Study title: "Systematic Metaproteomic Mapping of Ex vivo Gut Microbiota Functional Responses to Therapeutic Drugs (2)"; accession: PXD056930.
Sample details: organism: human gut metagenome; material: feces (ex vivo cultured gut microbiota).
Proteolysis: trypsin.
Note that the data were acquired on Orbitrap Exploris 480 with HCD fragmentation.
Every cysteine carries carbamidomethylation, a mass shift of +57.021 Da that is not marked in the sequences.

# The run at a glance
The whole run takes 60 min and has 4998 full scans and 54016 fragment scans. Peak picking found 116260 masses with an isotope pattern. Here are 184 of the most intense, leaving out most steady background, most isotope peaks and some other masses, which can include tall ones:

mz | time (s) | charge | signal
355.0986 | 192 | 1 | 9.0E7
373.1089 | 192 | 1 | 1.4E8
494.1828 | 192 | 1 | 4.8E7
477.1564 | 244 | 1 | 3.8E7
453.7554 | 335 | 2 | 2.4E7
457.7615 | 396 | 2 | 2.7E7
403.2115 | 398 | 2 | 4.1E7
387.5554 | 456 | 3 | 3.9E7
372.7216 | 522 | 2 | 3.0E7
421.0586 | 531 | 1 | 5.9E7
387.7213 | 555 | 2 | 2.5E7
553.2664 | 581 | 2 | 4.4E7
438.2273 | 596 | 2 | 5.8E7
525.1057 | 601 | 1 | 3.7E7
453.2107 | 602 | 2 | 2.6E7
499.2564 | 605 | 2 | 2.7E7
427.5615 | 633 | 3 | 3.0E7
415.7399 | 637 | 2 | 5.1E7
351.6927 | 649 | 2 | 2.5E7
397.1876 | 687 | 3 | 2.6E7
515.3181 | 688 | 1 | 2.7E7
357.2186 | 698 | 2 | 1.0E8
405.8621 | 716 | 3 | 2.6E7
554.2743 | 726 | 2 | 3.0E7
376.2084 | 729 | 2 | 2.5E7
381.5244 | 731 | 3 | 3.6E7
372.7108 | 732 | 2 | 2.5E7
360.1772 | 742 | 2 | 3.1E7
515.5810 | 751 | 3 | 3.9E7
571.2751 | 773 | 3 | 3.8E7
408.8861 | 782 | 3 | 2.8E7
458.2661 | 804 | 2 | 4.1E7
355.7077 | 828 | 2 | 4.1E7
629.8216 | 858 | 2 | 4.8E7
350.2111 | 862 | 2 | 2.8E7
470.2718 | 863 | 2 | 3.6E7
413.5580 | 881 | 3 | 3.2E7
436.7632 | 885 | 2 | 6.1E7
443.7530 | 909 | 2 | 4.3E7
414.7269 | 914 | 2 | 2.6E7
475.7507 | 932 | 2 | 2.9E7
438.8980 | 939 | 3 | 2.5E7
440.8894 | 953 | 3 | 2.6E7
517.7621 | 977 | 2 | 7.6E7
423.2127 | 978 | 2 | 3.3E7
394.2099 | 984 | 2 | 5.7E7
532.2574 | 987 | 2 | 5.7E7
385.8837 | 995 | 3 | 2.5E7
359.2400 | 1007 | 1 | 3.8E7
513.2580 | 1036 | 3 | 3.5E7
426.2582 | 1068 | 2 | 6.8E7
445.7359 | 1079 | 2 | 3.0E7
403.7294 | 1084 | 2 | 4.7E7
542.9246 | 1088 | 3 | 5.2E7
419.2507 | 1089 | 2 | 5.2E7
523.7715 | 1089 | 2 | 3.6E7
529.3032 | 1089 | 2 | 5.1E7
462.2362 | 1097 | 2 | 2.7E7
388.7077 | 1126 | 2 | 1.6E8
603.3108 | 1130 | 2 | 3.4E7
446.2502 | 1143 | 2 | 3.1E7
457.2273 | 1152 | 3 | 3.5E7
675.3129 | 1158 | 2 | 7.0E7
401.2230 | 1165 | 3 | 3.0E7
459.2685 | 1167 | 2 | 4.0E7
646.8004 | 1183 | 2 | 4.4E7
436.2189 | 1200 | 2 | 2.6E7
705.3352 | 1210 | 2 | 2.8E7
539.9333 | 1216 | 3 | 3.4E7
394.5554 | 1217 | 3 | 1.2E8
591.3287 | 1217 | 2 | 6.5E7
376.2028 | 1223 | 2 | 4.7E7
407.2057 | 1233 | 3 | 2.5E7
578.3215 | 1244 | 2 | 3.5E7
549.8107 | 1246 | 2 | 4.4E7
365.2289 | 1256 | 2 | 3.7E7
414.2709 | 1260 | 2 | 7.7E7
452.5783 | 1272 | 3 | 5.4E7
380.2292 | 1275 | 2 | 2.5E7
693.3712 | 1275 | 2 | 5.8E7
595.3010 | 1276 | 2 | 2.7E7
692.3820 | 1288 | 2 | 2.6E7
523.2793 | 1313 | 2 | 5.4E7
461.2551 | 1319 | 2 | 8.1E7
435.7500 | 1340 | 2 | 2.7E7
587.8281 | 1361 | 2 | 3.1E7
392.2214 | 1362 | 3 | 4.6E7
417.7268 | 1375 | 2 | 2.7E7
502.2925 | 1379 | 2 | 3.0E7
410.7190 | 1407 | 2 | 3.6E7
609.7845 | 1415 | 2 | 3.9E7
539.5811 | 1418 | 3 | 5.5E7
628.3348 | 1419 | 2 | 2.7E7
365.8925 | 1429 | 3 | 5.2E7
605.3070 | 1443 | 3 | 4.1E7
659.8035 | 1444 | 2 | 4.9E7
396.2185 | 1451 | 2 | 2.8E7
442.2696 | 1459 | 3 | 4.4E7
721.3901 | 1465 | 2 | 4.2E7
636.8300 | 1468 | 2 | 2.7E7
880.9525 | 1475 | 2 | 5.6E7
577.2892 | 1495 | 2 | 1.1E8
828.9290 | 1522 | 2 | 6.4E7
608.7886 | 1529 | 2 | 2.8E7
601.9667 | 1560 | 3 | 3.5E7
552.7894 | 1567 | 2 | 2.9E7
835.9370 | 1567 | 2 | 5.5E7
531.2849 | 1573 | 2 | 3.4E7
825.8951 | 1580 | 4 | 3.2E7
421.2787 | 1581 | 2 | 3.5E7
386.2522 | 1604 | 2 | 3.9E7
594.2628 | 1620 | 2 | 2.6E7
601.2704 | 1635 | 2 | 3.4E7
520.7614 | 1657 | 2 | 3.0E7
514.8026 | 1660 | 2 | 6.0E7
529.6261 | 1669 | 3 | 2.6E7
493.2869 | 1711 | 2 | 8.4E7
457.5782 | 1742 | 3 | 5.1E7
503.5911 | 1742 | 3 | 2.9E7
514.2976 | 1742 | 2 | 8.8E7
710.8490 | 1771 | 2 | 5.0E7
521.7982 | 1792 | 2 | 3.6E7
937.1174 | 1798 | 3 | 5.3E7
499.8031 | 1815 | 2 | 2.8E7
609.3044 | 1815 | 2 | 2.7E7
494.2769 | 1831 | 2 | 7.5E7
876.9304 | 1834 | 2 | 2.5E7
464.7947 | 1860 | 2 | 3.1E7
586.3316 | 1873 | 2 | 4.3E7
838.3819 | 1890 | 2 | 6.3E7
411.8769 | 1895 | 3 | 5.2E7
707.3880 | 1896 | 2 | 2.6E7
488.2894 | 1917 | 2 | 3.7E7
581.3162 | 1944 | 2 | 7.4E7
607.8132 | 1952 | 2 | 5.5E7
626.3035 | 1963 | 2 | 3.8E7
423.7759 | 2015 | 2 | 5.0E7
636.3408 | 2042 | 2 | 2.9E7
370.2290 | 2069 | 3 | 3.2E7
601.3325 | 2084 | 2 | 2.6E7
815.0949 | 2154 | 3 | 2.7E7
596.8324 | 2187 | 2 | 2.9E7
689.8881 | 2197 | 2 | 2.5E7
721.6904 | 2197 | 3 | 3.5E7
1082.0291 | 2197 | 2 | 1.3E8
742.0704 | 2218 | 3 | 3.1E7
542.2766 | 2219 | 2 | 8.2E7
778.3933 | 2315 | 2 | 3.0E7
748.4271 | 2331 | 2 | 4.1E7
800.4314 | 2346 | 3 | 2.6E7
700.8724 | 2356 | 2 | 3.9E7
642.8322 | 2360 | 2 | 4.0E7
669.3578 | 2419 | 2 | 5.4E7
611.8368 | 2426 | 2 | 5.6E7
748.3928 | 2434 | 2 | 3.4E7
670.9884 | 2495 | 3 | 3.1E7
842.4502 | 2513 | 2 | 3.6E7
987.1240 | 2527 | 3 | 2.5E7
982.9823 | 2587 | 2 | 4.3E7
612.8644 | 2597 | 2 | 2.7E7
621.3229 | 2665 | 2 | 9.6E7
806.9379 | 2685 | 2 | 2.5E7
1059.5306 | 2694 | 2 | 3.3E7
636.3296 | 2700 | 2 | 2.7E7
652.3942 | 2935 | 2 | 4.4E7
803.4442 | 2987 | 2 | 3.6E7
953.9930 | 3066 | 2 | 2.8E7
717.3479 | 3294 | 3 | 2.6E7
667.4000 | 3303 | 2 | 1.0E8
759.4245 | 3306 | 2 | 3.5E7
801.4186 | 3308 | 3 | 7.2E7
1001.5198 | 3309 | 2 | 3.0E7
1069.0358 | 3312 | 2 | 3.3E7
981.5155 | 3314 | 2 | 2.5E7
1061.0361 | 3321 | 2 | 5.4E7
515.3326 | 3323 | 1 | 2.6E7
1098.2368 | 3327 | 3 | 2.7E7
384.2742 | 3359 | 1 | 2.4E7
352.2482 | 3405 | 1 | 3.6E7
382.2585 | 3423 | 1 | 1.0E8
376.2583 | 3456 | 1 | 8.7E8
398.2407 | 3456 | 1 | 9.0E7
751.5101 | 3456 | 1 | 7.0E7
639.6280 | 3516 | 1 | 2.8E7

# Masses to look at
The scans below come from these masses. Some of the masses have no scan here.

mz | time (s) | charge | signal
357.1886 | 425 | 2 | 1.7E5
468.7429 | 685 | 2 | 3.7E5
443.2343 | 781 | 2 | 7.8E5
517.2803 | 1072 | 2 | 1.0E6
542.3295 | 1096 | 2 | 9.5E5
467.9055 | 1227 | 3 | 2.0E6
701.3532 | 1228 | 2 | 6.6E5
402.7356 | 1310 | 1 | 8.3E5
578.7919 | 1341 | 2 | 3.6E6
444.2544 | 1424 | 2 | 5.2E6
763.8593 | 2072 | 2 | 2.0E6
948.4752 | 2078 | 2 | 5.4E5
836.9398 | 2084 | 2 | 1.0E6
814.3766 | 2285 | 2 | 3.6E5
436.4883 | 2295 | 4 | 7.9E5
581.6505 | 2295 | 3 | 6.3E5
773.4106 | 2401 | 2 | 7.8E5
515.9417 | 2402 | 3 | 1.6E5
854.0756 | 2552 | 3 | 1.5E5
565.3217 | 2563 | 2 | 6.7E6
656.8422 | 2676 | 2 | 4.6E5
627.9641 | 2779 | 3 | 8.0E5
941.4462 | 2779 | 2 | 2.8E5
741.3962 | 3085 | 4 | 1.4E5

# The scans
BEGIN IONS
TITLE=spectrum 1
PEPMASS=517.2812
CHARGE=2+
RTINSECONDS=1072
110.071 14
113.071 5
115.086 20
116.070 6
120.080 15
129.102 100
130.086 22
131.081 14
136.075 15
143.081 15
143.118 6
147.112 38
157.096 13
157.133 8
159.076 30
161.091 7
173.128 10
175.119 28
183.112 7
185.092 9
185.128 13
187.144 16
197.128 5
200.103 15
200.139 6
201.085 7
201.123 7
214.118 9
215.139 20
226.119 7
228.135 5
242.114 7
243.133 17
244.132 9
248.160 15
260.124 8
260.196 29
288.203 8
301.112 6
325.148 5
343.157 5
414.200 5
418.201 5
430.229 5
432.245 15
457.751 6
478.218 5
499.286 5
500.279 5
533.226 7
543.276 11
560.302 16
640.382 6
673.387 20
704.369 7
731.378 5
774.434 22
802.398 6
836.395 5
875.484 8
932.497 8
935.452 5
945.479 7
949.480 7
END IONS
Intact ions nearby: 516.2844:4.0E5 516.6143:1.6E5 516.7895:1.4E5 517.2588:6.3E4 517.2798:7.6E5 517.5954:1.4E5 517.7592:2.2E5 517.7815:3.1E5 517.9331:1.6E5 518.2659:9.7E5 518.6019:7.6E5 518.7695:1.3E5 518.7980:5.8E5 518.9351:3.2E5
Proposed sequence: TGTTLQGDLK [near certain, 99%]
Peak labels: 147.112: y1+ | 260.196: y2+ | 432.245: y4+ | 560.302: y5+ | 673.387: y6+ | 774.434: y7+ | 875.484: y8+ | 932.497: y9+ | 159.076: b2+ | 260.124: b3+ | 129.102: y1-H2O+ | 130.086: y1-NH3+ | 543.276: y5-NH3+ | 457.751: y9-H2O++ | 242.114: b3-H2O+ | 343.157: b4-H2O+ | 131.081: a2+ | 301.112: internal QGD | 414.200: internal LQGD

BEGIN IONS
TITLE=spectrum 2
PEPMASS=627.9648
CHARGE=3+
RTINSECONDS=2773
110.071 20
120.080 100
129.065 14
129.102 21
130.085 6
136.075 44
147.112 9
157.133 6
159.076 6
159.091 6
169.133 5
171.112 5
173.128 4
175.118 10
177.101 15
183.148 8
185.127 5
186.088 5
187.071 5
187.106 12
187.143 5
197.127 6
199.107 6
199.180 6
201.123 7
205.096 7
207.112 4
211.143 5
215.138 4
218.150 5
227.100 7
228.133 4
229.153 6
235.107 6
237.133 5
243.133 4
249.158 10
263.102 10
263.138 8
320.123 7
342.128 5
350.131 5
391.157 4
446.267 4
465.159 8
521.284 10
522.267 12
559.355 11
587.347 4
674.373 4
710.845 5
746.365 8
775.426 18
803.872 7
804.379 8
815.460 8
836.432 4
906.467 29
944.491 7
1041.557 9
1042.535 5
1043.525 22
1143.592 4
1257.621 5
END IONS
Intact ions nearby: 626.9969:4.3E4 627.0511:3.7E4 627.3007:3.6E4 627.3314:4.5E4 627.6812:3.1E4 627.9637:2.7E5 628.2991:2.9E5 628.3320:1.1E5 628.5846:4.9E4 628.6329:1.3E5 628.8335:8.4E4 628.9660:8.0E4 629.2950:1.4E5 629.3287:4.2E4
Proposed sequence: AGFDAYDVHMTDLLTGR [near certain, 99%]
Peak labels: 175.118: y1+ | 446.267: y4+ | 559.355: y5+ | 674.373: y6+ | 775.426: y7+ | 906.467: y8+ | 1043.525: y9+ | 522.267: y9++ | 1257.621: y11+ | 710.845: y12++ | 746.365: y13++ | 803.872: y14++ | 129.065: b2+ | 391.157: b4+ | 159.076: internal TG | 177.101: internal GF-CO | 187.071: internal DA | 187.143: internal LT-CO | 197.127: internal LT-H2O | 205.096: internal GF | 207.112: internal AY-CO | 215.138: internal LT | 235.107: internal AY | 237.133: internal VH | 263.102: internal FD | 320.123: internal GFD | 350.131: internal DAY | 465.159: internal DAYD | 110.071: H immonium | 120.080: F immonium | 136.075: Y immonium | 804.379: y14++ M+1

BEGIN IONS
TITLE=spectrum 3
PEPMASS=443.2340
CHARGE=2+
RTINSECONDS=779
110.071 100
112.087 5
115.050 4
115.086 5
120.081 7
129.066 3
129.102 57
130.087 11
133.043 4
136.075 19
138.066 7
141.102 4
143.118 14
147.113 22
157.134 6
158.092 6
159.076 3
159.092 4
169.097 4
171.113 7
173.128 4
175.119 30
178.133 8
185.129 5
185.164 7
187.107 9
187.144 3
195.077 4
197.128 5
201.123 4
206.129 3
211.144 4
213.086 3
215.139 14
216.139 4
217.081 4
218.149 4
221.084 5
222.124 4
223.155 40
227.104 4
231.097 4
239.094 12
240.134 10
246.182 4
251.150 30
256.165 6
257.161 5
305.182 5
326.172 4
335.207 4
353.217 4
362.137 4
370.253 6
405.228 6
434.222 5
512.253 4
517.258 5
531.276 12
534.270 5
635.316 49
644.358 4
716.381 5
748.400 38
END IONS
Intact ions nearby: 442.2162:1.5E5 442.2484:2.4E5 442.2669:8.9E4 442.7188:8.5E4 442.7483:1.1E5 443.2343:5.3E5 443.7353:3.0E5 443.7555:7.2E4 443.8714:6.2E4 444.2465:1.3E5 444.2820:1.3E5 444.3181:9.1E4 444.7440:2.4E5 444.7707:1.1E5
Proposed sequence: HLTEMVR [near certain, 99%]
Peak labels: 175.119: y1+ | 405.228: y3+ | 534.270: y4+ | 635.316: y5+ | 748.400: y6+ | 251.150: b2+ | 158.092: y1-NH3+ | 257.161: y2-NH3+ | 223.155: a2+ | 187.144: internal LT-CO | 197.128: internal LT-H2O | 213.086: internal TE-H2O | 215.139: internal LT | 231.097: internal TE | 362.137: internal TEM | 110.071: H immonium | 112.087: R-NH3 immonium | 216.139: internal LT M+1

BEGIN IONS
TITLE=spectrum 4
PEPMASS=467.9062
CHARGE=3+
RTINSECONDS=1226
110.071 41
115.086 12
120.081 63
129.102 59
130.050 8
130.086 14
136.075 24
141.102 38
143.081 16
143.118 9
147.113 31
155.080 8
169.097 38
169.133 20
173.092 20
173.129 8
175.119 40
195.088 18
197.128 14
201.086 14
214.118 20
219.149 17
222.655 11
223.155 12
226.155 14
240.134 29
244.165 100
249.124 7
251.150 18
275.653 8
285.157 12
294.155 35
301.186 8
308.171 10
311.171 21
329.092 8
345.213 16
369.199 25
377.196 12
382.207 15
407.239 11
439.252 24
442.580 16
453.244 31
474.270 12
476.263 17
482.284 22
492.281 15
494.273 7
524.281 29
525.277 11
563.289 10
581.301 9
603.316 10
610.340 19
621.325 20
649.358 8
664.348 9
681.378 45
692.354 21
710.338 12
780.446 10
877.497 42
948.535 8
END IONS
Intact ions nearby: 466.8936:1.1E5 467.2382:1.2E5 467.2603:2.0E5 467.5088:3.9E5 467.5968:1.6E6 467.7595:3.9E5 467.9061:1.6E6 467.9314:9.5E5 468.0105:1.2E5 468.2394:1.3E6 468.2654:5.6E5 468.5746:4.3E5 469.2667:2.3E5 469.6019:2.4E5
Proposed sequence: VGHISSEAEFTPK [near certain, 99%]
Peak labels: 147.113: y1+ | 244.165: y2+ | 345.213: y3+ | 492.281: y4+ | 621.325: y5+ | 311.171: y5++ | 692.354: y6+ | 294.155: b3+ | 407.239: b4+ | 494.273: b5+ | 581.301: b6+ | 710.338: b7+ | 130.086: y1-NH3+ | 226.155: y2-H2O+ | 474.270: y4-H2O+ | 603.316: y5-H2O+ | 476.263: b5-H2O+ | 563.289: b6-H2O+ | 129.102: a2+ | 173.092: internal EA-CO | 195.088: internal GH | 201.086: internal EA | 223.155: internal HI-CO | 249.124: internal FT | 251.150: internal HI | 308.171: internal GHI | 110.071: H immonium | 120.081: F immonium

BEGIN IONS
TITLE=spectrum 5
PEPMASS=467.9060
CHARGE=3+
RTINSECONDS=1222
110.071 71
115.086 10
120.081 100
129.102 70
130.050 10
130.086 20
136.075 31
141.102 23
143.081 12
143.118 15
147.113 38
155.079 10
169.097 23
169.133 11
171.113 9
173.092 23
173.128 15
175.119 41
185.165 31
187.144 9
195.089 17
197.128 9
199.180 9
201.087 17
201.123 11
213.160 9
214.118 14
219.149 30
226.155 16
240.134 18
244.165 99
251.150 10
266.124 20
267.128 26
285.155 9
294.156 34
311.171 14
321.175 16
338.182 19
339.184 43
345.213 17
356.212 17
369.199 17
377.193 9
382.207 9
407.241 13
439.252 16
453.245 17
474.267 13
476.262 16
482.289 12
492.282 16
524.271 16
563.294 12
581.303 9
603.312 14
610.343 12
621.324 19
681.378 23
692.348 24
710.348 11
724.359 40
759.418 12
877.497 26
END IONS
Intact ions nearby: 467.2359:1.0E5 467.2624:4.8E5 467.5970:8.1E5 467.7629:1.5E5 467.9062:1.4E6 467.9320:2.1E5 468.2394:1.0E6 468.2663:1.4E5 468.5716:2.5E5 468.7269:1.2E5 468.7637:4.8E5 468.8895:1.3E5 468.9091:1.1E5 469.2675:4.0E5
Same precursor as scan 4 and at about the same time. Recurring here: scan 4's b4+, b6+, b7+, y1+, y2+, y3+, y4+ and y5+.
Proposed sequence: VGHISSEAEFTPK [near certain, 99%]
Peak labels: 147.113: y1+ | 244.165: y2+ | 345.213: y3+ | 492.282: y4+ | 621.324: y5+ | 294.156: b3+ | 407.241: b4+ | 581.303: b6+ | 710.348: b7+ | 130.086: y1-NH3+ | 226.155: y2-H2O+ | 474.267: y4-H2O+ | 603.312: y5-H2O+ | 476.262: b5-H2O+ | 563.294: b6-H2O+ | 129.102: a2+ | 173.092: internal EA-CO | 173.128: internal IS-CO | 195.089: internal GH | 201.087: internal EA | 201.123: internal IS | 251.150: internal HI | 338.182: internal HIS | 110.071: H immonium | 120.081: F immonium

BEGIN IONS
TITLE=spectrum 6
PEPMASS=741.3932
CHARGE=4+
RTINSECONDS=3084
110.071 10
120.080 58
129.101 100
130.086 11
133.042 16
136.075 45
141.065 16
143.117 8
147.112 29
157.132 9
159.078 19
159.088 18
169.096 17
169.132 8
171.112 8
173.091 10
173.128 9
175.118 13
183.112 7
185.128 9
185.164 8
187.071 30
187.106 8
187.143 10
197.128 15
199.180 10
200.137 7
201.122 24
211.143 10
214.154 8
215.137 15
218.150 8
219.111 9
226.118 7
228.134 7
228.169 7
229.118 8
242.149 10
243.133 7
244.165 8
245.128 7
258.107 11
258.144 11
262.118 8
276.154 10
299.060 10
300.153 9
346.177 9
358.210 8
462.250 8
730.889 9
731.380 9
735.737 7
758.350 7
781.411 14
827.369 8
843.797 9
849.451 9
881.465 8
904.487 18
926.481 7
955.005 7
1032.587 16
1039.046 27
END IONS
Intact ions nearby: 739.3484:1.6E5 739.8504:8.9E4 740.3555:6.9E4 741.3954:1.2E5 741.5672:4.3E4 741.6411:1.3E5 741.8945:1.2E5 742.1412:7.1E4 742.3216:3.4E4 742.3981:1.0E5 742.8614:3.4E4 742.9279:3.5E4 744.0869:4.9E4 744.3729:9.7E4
Proposed sequence: ADACQIVKPAFSLTAEDIKTEVLSVEK [near certain, 99%]
Peak labels: 147.112: y1+ | 276.154: y2+ | 462.250: y4+ | 904.487: y8+ | 1032.587: y9+ | 730.889: y13++ | 781.411: y14++ | 881.465: y16++ | 955.005: y17++ | 1039.046: y19++ | 735.737: y20+++ | 187.071: b2+ | 258.107: b3+ | 758.350: b7+ | 129.101: y1-H2O+ | 130.086: y1-NH3+ | 258.144: y2-H2O+ | 159.078: a2+ | 120.080: F immonium | 133.042: C(cam) immonium

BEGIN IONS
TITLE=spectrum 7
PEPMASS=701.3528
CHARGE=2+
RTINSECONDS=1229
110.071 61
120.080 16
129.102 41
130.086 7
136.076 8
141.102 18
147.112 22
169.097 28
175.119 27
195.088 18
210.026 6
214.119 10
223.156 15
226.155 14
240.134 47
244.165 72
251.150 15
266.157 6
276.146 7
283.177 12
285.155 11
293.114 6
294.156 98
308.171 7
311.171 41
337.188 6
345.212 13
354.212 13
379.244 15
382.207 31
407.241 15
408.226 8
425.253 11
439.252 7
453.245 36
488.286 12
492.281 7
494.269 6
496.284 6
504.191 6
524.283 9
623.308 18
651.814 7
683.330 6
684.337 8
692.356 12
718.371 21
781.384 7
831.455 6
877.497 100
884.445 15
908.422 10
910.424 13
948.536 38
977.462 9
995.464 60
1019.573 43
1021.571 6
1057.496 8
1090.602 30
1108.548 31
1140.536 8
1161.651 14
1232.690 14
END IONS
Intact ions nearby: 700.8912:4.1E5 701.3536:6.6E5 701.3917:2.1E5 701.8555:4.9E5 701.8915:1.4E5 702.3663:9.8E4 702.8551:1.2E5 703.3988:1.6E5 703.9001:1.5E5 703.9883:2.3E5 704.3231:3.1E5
The same neutral mass as scan 5, at another charge and at about the same time. Recurring here: that scan's b3+, b4+, y1+, y2+, y3+ and y4+.
Proposed sequence: VGHISSEAEFTPK [near certain, 99%]
Peak labels: 147.112: y1+ | 244.165: y2+ | 345.212: y3+ | 492.281: y4+ | 692.356: y6+ | 995.464: y9+ | 1108.548: y10+ | 623.308: y11++ | 651.814: y12++ | 294.156: b3+ | 407.241: b4+ | 494.269: b5+ | 781.384: b8+ | 910.424: b9+ | 1057.496: b10+ | 130.086: y1-NH3+ | 226.155: y2-H2O+ | 977.462: y9-H2O+ | 276.146: b3-H2O+ | 1140.536: b11-H2O+ | 129.102: a2+ | 266.157: a3+ | 379.244: a4+ | 195.088: internal GH | 223.156: internal HI-CO | 251.150: internal HI | 308.171: internal GHI | 110.071: H immonium | 120.080: F immonium

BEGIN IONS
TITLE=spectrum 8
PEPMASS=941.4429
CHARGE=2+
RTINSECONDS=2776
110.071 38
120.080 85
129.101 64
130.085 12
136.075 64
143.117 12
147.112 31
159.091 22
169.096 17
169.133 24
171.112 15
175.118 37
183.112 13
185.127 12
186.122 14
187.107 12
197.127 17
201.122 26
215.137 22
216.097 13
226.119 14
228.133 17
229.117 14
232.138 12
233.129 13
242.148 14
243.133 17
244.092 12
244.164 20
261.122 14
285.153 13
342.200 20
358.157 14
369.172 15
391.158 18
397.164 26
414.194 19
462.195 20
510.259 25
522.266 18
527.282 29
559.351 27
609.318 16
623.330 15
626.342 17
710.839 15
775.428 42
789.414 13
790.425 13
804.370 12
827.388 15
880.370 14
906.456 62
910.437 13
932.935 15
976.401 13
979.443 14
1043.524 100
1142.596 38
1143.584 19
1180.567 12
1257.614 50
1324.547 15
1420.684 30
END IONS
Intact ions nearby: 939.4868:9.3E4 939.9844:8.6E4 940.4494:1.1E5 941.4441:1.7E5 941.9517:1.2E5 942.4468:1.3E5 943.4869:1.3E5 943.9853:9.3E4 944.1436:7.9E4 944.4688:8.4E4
The same neutral mass as scan 2, at another charge and at about the same time. Recurring here: scan 2's y1+, y5+, y7+, y8+, y9+, y9++, y11+ and y12++.
Proposed sequence: AGFDAYDVHMTDLLTGR [near certain, 99%]
Peak labels: 175.118: y1+ | 232.138: y2+ | 559.351: y5+ | 775.428: y7+ | 906.456: y8+ | 1043.524: y9+ | 522.266: y9++ | 1142.596: y10+ | 1257.614: y11+ | 1420.684: y12+ | 710.839: y12++ | 391.158: b4+ | 462.195: b5+ | 976.401: b9+ | 932.935: parent-NH3++ | 197.127: internal LT-H2O | 201.122: internal DL-CO | 215.137: internal LT | 229.117: internal DL | 342.200: internal DLL | 110.071: H immonium | 120.080: F immonium | 136.075: Y immonium

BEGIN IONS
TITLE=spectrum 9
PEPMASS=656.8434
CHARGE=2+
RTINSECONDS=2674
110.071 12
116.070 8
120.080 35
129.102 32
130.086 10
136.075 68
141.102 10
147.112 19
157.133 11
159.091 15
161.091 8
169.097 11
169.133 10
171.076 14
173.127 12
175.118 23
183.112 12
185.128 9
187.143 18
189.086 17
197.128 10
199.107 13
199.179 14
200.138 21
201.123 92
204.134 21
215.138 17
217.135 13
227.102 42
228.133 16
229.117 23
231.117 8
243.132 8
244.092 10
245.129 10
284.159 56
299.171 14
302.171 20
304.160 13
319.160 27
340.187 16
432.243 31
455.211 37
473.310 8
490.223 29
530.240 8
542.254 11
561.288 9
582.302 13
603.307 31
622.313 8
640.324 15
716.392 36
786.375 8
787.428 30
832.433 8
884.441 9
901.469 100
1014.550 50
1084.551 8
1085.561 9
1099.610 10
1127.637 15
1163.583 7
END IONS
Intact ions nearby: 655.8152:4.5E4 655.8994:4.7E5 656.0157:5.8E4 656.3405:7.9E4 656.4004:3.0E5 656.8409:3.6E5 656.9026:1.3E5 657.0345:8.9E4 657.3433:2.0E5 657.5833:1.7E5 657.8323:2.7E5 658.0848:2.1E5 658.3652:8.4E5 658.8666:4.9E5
Proposed sequence: DIADYYVALAAK [very likely, 90%]
Peak labels: 147.112: y1+ | 473.310: y5+ | 1084.551: y10+ | 229.117: b2+ | 129.102: y1-H2O+ | 130.086: y1-NH3+ | 200.138: y2-H2O+ | 201.123: a2+ | 136.075: Y immonium | 1085.561: y10+ M+1

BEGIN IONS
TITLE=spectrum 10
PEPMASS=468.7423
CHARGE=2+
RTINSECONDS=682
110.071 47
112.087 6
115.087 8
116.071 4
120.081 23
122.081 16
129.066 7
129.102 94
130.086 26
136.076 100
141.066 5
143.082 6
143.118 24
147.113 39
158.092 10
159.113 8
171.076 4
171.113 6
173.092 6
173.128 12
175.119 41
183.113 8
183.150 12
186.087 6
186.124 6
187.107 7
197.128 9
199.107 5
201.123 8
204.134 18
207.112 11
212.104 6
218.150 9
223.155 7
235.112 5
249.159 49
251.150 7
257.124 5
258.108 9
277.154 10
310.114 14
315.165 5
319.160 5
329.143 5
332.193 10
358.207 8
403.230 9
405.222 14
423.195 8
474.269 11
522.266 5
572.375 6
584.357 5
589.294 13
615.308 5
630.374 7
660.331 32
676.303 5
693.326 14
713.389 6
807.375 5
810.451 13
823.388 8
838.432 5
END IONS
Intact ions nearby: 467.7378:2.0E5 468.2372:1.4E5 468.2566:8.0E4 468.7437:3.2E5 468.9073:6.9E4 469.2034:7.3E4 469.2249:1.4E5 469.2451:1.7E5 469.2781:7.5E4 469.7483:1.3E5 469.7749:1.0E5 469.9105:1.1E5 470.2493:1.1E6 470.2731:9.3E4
Proposed sequence: LYADAANAK [near certain, 99%]
Peak labels: 147.113: y1+ | 218.150: y2+ | 332.193: y3+ | 403.230: y4+ | 474.269: y5+ | 589.294: y6+ | 660.331: y7+ | 823.388: y8+ | 277.154: b2+ | 129.102: y1-H2O+ | 130.086: y1-NH3+ | 201.123: y2-NH3+ | 315.165: y3-NH3+ | 249.159: a2+ | 257.124: internal AAN | 258.108: internal ADA | 329.143: internal ADAA | 136.076: Y immonium

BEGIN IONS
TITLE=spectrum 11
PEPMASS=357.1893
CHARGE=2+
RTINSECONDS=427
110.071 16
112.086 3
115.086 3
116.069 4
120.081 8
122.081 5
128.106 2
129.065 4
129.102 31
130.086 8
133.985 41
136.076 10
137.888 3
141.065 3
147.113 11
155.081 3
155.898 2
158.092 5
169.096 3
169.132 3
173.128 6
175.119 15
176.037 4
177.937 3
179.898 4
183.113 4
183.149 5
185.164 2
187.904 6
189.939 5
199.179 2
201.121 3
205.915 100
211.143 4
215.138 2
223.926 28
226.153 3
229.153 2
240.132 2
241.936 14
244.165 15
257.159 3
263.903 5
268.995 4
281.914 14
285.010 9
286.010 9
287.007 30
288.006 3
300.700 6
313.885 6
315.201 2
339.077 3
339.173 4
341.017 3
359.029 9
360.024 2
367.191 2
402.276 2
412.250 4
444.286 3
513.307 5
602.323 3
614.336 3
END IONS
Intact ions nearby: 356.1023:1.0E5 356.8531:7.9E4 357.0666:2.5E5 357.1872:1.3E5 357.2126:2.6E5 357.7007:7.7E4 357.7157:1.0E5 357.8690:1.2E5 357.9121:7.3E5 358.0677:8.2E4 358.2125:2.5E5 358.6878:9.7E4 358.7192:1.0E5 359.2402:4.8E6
Proposed sequence: none found

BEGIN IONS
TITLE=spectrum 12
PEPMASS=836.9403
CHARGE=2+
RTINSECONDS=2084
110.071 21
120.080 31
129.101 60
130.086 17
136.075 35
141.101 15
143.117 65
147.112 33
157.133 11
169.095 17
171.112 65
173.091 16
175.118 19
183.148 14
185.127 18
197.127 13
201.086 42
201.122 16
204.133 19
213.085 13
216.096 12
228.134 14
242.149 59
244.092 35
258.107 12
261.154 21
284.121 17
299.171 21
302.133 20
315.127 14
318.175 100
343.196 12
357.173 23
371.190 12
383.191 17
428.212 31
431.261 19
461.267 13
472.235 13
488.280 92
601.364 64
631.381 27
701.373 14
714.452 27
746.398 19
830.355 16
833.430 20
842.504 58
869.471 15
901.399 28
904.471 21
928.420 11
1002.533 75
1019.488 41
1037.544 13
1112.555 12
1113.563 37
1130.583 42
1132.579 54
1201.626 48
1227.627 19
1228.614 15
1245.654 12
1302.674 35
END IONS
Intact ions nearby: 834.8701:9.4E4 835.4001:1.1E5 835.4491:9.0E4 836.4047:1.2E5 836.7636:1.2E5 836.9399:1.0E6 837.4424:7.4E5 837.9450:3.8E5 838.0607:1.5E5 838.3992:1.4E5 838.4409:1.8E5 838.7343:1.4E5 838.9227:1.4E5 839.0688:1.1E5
Proposed sequence: GIAETAQCGAILGIGGGK [near certain, 99%]
Peak labels: 147.112: y1+ | 204.133: y2+ | 261.154: y3+ | 318.175: y4+ | 431.261: y5+ | 488.280: y6+ | 601.364: y7+ | 714.452: y8+ | 842.504: y10+ | 1002.533: y11+ | 1130.583: y12+ | 1201.626: y13+ | 1302.674: y14+ | 171.112: b2+ | 242.149: b3+ | 371.190: b4+ | 472.235: b5+ | 129.101: y1-H2O+ | 130.086: y1-NH3+ | 1113.563: y12-NH3+ | 143.117: a2+ | 343.196: a4+ | 157.133: internal IA-CO | 173.091: internal TA | 185.127: internal IA | 201.086: internal AE | 228.134: internal GIG | 284.121: internal AET-H2O | 302.133: internal AET

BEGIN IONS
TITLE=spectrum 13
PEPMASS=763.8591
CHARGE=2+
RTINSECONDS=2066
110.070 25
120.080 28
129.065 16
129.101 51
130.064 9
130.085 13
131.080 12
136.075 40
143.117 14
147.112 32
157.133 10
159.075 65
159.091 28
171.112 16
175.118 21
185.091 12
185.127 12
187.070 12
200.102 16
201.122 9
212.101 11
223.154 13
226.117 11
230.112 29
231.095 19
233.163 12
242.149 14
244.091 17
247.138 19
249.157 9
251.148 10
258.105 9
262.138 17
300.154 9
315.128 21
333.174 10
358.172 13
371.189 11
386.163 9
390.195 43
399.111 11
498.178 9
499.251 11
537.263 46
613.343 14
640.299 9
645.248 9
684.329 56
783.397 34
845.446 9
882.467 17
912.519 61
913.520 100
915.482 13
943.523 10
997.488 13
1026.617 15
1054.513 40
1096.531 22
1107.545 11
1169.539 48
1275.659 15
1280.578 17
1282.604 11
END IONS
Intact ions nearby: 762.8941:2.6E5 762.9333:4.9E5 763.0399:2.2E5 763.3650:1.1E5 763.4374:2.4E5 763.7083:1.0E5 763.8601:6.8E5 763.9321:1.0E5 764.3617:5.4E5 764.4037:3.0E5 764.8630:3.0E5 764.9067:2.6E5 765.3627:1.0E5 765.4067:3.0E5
Proposed sequence: TGAQDGDVVFFGADK [near certain, 99%]
Peak labels: 147.112: y1+ | 262.138: y2+ | 333.174: y3+ | 390.195: y4+ | 537.263: y5+ | 684.329: y6+ | 783.397: y7+ | 882.467: y8+ | 997.488: y9+ | 499.251: y9++ | 1054.513: y10+ | 1169.539: y11+ | 159.075: b2+ | 230.112: b3+ | 358.172: b4+ | 645.248: b7+ | 129.101: y1-H2O+ | 130.085: y1-NH3+ | 1280.578: y12-NH3+ | 640.299: y12-H2O++ | 212.101: b3-H2O+ | 131.080: a2+ | 129.065: internal GA | 187.070: internal AD | 200.102: internal AQ | 244.091: internal QD | 315.128: internal AQD | 371.189: internal GDVV | 120.080: F immonium

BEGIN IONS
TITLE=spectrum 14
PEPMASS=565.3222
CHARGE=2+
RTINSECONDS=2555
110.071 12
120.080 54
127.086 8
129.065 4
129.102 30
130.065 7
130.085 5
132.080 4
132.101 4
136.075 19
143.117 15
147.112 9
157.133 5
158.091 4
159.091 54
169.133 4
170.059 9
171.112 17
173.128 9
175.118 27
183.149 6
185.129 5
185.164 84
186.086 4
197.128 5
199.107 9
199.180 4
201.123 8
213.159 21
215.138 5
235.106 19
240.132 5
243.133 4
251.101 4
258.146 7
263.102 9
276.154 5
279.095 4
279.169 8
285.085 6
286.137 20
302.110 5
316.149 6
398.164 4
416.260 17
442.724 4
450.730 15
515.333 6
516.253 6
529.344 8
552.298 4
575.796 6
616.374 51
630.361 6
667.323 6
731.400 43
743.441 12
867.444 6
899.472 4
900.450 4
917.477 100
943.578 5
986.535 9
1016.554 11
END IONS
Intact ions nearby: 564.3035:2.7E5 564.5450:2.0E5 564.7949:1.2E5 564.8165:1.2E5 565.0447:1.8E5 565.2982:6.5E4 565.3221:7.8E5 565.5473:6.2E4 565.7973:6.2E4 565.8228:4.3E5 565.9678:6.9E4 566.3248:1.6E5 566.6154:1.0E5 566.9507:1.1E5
Proposed sequence: IVWDSLGALR [near certain, 99%]
Peak labels: 175.118: y1+ | 416.260: y4+ | 529.344: y5+ | 616.374: y6+ | 731.400: y7+ | 917.477: y8+ | 1016.554: y9+ | 213.159: b2+ | 158.091: y1-NH3+ | 899.472: y8-H2O+ | 900.450: y8-NH3+ | 450.730: y8-NH3++ | 185.164: a2+ | 129.065: internal GA | 143.117: internal LG-CO | 157.133: internal AL-CO | 171.112: internal LG | 173.128: internal SL-CO | 185.129: internal AL | 201.123: internal SL | 240.132: internal SLG-H2O | 258.146: internal SLG | 302.110: internal WD | 316.149: internal DSL | 159.091: W immonium

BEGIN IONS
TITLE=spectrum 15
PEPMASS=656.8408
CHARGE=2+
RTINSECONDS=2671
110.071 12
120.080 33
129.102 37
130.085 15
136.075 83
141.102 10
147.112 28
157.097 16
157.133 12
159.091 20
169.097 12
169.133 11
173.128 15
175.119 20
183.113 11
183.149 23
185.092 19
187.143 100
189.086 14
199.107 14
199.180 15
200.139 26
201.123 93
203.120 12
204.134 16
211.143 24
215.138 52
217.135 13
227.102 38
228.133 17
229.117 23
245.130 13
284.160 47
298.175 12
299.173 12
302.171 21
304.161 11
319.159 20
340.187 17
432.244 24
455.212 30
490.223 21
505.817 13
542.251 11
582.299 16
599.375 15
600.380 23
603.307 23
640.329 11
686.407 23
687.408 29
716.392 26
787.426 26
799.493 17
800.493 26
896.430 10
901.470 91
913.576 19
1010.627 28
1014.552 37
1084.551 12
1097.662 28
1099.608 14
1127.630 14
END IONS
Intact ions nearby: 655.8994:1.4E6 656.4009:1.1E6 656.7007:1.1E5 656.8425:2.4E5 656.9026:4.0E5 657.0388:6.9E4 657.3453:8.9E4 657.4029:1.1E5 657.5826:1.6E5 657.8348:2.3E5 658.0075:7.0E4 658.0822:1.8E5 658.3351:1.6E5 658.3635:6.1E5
The same precursor as scan 9 and at about the same time. The peaks in common include scan 9's b2+, y1+ and y10+.
Proposed sequence: DIADYYVALAAK [toss-up, 60%]
Peak labels: 147.112: y1+ | 1084.551: y10+ | 229.117: b2+ | 129.102: y1-H2O+ | 130.085: y1-NH3+ | 200.139: y2-H2O+ | 201.123: a2+ | 136.075: Y immonium
Likely also present: TISPLISPELLK [z=2] - 215.138: b2+ | 302.171: b3+ | 599.375: y5+ | 686.407: y6+ | 799.493: y7+

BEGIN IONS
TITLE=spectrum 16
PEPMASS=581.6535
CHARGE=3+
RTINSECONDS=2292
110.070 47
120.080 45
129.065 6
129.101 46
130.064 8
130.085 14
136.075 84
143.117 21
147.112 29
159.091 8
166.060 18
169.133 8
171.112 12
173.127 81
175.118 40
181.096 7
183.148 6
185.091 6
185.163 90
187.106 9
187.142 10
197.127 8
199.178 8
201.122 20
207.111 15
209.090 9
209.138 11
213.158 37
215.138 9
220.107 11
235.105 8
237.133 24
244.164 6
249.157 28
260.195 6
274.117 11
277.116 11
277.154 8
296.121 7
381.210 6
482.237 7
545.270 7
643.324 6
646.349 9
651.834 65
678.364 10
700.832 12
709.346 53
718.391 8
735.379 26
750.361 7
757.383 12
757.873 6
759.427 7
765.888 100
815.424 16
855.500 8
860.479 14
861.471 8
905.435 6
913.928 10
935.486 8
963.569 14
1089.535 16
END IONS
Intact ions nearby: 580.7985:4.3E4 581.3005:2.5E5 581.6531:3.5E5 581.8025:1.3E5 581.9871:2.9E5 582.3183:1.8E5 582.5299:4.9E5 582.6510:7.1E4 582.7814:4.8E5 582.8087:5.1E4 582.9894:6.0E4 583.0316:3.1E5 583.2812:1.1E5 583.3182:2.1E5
Proposed sequence: IVIN(deam)GRPLEQYFHR [near certain, 99%]
Peak labels: 175.118: y1+ | 750.361: y5+ | 1089.535: y8+ | 545.270: y8++ | 651.834: y10++ | 709.346: y11++ | 765.888: y12++ | 815.424: y13++ | 213.158: b2+ | 643.324: y10-NH3++ | 700.832: y11-NH3++ | 185.163: a2+ | 110.070: H immonium | 120.080: F immonium | 136.075: Y immonium

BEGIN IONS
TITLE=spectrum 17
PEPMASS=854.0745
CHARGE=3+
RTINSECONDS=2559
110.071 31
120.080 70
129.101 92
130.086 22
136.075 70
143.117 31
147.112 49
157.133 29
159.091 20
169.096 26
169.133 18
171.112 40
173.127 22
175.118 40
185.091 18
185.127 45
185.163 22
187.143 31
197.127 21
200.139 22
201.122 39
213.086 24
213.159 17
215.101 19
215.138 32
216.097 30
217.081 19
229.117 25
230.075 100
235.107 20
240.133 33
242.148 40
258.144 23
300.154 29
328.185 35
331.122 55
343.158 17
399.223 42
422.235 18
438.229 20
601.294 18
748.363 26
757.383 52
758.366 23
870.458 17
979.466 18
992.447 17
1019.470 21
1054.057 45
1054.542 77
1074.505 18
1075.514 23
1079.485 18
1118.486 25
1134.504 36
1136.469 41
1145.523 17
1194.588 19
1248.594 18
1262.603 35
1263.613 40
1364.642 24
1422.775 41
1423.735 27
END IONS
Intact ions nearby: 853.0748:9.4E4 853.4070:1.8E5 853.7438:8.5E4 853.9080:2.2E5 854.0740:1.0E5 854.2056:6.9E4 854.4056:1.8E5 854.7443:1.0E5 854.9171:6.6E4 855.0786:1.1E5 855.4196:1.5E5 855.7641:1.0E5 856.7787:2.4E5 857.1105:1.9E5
Proposed sequence: VDIALPCATQNELN(deam)GEDACNLIK with an M+1 precursor [likely, 70%]
Peak labels: 147.112: y1+ | 187.143: y3++ | 1019.470: y9+ | 1134.504: y10+ | 215.101: b2+ | 328.185: b3+ | 399.223: b4+ | 129.101: y1-H2O+ | 130.086: y1-NH3+

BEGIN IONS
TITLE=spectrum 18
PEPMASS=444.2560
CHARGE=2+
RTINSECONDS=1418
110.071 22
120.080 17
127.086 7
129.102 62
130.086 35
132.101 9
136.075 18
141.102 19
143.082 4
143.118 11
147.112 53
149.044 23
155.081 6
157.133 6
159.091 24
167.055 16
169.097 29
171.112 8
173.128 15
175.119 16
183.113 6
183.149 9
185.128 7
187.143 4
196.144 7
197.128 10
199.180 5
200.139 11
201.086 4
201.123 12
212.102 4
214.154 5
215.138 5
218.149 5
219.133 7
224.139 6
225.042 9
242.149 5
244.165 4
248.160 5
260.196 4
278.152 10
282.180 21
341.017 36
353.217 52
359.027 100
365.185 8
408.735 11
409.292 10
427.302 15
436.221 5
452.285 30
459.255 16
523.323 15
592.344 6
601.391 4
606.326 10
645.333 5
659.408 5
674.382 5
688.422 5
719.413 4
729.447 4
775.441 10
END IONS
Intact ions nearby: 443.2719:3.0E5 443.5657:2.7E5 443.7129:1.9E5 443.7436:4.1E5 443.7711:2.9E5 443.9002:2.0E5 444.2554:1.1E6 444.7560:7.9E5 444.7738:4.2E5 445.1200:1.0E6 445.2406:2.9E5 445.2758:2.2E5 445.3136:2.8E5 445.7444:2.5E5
Proposed sequence: LAPVAAM(ox)AK [near certain, 99%]
Peak labels: 147.112: y1+ | 218.149: y2+ | 365.185: y3+ | 436.221: y4+ | 606.326: y6+ | 185.128: b2+ | 282.180: b3+ | 452.285: b5+ | 523.323: b6+ | 129.102: y1-H2O+ | 130.086: y1-NH3+ | 200.139: y2-H2O+ | 201.123: y2-NH3+ | 157.133: a2+ | 242.149: internal VAA

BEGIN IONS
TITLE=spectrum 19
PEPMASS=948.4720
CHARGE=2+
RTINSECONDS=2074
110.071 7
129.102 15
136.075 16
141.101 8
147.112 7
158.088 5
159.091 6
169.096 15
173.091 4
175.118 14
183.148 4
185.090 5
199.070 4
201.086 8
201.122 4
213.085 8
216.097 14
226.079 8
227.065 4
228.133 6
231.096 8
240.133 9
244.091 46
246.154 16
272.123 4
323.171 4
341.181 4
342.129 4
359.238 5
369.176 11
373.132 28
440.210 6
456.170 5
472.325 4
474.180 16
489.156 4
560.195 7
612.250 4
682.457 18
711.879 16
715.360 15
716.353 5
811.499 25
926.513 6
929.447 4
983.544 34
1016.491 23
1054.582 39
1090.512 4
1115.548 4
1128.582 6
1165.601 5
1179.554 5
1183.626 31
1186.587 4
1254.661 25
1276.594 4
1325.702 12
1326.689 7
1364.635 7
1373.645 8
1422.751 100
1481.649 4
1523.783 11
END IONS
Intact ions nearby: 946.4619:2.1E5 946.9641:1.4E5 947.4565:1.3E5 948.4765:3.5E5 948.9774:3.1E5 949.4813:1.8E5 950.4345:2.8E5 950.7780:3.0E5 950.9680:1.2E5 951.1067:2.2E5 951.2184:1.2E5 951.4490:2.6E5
Proposed sequence: not identified

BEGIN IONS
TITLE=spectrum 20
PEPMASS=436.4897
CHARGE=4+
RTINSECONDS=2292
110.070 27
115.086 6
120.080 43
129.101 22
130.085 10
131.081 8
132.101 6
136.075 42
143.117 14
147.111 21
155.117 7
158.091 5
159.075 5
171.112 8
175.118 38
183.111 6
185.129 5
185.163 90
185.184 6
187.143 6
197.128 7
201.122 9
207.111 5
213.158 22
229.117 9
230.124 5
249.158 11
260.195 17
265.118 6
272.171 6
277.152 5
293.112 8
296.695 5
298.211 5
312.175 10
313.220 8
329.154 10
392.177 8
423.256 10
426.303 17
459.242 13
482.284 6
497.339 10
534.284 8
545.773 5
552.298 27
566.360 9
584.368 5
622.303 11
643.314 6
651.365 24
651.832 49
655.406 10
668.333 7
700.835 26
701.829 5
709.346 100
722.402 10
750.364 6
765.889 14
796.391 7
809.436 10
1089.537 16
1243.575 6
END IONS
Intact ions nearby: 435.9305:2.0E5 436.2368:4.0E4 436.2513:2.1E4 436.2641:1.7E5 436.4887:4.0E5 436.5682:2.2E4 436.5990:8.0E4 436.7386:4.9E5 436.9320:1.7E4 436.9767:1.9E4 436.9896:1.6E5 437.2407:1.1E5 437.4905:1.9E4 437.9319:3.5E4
The same neutral mass as scan 16, in a different charge state and at about the same time. Recurring here: that scan's b2+, y1+, y5+, y8+, y10++, y11++ and y12++.
Proposed sequence: IVIN(deam)GRPLEQYFHR [very likely, 90%]
Peak labels: 175.118: y1+ | 312.175: y2+ | 459.242: y3+ | 230.124: y3++ | 622.303: y4+ | 750.364: y5+ | 1089.537: y8+ | 651.832: y10++ | 709.346: y11++ | 765.889: y12++ | 213.158: b2+ | 158.091: y1-NH3+ | 643.314: y10-NH3++ | 700.835: y11-NH3++ | 423.256: b4-H2O+ | 185.163: a2+ | 201.122: internal IN(deam)-CO | 229.117: internal IN(deam) | 329.154: internal N(deam)GR | 110.070: H immonium | 120.080: F immonium | 136.075: Y immonium

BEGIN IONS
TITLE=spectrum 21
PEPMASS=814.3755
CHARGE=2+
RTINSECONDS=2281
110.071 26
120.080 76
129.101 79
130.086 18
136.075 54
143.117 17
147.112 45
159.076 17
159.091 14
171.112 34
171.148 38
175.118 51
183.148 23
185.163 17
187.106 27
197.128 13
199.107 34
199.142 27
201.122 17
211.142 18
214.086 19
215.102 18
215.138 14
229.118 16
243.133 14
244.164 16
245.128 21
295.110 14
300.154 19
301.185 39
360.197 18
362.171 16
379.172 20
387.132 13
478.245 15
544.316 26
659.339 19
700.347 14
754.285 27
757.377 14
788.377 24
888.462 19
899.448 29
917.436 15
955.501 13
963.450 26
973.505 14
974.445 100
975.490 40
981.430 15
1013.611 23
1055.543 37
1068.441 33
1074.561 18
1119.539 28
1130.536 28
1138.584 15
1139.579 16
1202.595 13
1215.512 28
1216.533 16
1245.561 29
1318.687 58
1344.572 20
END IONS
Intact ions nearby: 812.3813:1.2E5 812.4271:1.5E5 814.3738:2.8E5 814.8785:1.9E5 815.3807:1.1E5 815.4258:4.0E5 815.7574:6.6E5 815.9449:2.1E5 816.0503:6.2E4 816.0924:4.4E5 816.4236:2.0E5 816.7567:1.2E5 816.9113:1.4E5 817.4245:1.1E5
Proposed sequence: GLIEFSNICTASCR [very likely, 90%]
Peak labels: 175.118: y1+ | 754.285: y6+ | 981.430: y8+ | 1068.441: y9+ | 1215.512: y10+ | 1344.572: y11+ | 171.112: b2+ | 143.117: a2+ | 120.080: F immonium

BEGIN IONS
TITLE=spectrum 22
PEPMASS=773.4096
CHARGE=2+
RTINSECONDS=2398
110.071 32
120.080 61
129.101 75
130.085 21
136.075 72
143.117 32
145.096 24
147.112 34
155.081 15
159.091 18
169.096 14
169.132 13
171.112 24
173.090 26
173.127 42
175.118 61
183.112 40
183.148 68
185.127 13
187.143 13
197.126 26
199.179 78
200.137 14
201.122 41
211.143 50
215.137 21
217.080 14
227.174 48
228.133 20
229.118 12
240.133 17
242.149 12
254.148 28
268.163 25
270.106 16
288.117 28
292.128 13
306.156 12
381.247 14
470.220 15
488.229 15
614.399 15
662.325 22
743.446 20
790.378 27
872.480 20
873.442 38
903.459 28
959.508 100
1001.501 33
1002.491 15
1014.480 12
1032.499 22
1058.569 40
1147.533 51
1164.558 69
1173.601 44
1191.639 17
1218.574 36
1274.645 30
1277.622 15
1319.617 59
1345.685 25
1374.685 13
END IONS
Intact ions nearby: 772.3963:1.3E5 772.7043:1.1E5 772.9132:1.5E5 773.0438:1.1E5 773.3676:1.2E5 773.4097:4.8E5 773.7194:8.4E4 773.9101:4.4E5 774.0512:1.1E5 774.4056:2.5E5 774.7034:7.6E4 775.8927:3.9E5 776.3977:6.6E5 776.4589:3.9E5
Proposed sequence: VTATDVSEEALAIAR [near certain, 99%]
Peak labels: 175.118: y1+ | 614.399: y6+ | 743.446: y7+ | 872.480: y8+ | 959.508: y9+ | 1058.569: y10+ | 1173.601: y11+ | 1274.645: y12+ | 1345.685: y13+ | 201.122: b2+ | 488.229: b5+ | 183.112: b2-H2O+ | 254.148: b3-H2O+ | 470.220: b5-H2O+ | 173.127: a2+ | 270.106: internal ATD-H2O | 288.117: internal ATD

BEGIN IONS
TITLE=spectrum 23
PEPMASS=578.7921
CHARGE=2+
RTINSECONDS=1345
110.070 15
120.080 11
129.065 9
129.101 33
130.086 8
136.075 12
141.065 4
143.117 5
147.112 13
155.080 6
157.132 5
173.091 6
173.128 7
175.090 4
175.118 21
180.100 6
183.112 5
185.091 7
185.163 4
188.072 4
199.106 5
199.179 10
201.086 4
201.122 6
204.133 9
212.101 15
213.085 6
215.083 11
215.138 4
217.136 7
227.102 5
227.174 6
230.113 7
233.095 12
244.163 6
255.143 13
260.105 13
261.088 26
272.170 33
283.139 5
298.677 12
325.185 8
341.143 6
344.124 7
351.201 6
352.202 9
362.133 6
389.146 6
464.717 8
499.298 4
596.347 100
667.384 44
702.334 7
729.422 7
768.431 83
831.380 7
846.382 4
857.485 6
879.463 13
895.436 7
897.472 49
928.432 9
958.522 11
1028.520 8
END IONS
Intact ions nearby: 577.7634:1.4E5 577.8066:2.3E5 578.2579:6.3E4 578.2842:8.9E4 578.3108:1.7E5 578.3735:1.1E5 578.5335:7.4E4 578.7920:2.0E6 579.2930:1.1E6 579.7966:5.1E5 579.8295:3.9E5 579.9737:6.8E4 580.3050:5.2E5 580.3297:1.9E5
Proposed sequence: GAMETAPNIPR [near certain, 99%]
Peak labels: 175.118: y1+ | 272.170: y2+ | 499.298: y4+ | 596.347: y5+ | 298.677: y5++ | 667.384: y6+ | 768.431: y7+ | 897.472: y8+ | 1028.520: y9+ | 129.065: b2+ | 260.105: b3+ | 389.146: b4+ | 255.143: y2-NH3+ | 879.463: y8-H2O+ | 155.080: internal TA-H2O | 173.091: internal TA | 212.101: internal PN | 233.095: internal ME-CO | 261.088: internal ME | 283.139: internal APN | 325.185: internal PNI | 344.124: internal MET-H2O | 362.133: internal MET

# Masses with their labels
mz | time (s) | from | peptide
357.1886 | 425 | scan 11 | unassigned
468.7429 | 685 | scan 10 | LYADAANAK
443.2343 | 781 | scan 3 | HLTEMVR
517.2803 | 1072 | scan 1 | TGTTLQGDLK
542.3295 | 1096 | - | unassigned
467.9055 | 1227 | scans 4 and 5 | VGHISSEAEFTPK
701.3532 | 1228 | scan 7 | VGHISSEAEFTPK
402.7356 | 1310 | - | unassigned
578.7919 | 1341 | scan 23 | GAMETAPNIPR
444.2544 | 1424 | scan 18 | LAPVAAM(ox)AK
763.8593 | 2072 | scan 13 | TGAQDGDVVFFGADK
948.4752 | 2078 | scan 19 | unassigned
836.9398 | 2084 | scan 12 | GIAETAQCGAILGIGGGK
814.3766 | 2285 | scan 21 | GLIEFSNICTASCR
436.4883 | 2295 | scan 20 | IVIN(deam)GRPLEQYFHR
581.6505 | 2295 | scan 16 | IVIN(deam)GRPLEQYFHR
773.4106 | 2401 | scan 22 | VTATDVSEEALAIAR
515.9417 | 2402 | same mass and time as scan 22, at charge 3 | VTATDVSEEALAIAR
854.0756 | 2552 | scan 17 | VDIALPCATQNELN(deam)GEDACNLIK with an M+1 precursor (uncertain)
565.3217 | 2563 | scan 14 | IVWDSLGALR
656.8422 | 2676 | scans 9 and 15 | DIADYYVALAAK
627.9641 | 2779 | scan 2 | AGFDAYDVHMTDLLTGR
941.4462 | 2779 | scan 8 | AGFDAYDVHMTDLLTGR
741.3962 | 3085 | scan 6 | ADACQIVKPAFSLTAEDIKTEVLSVEK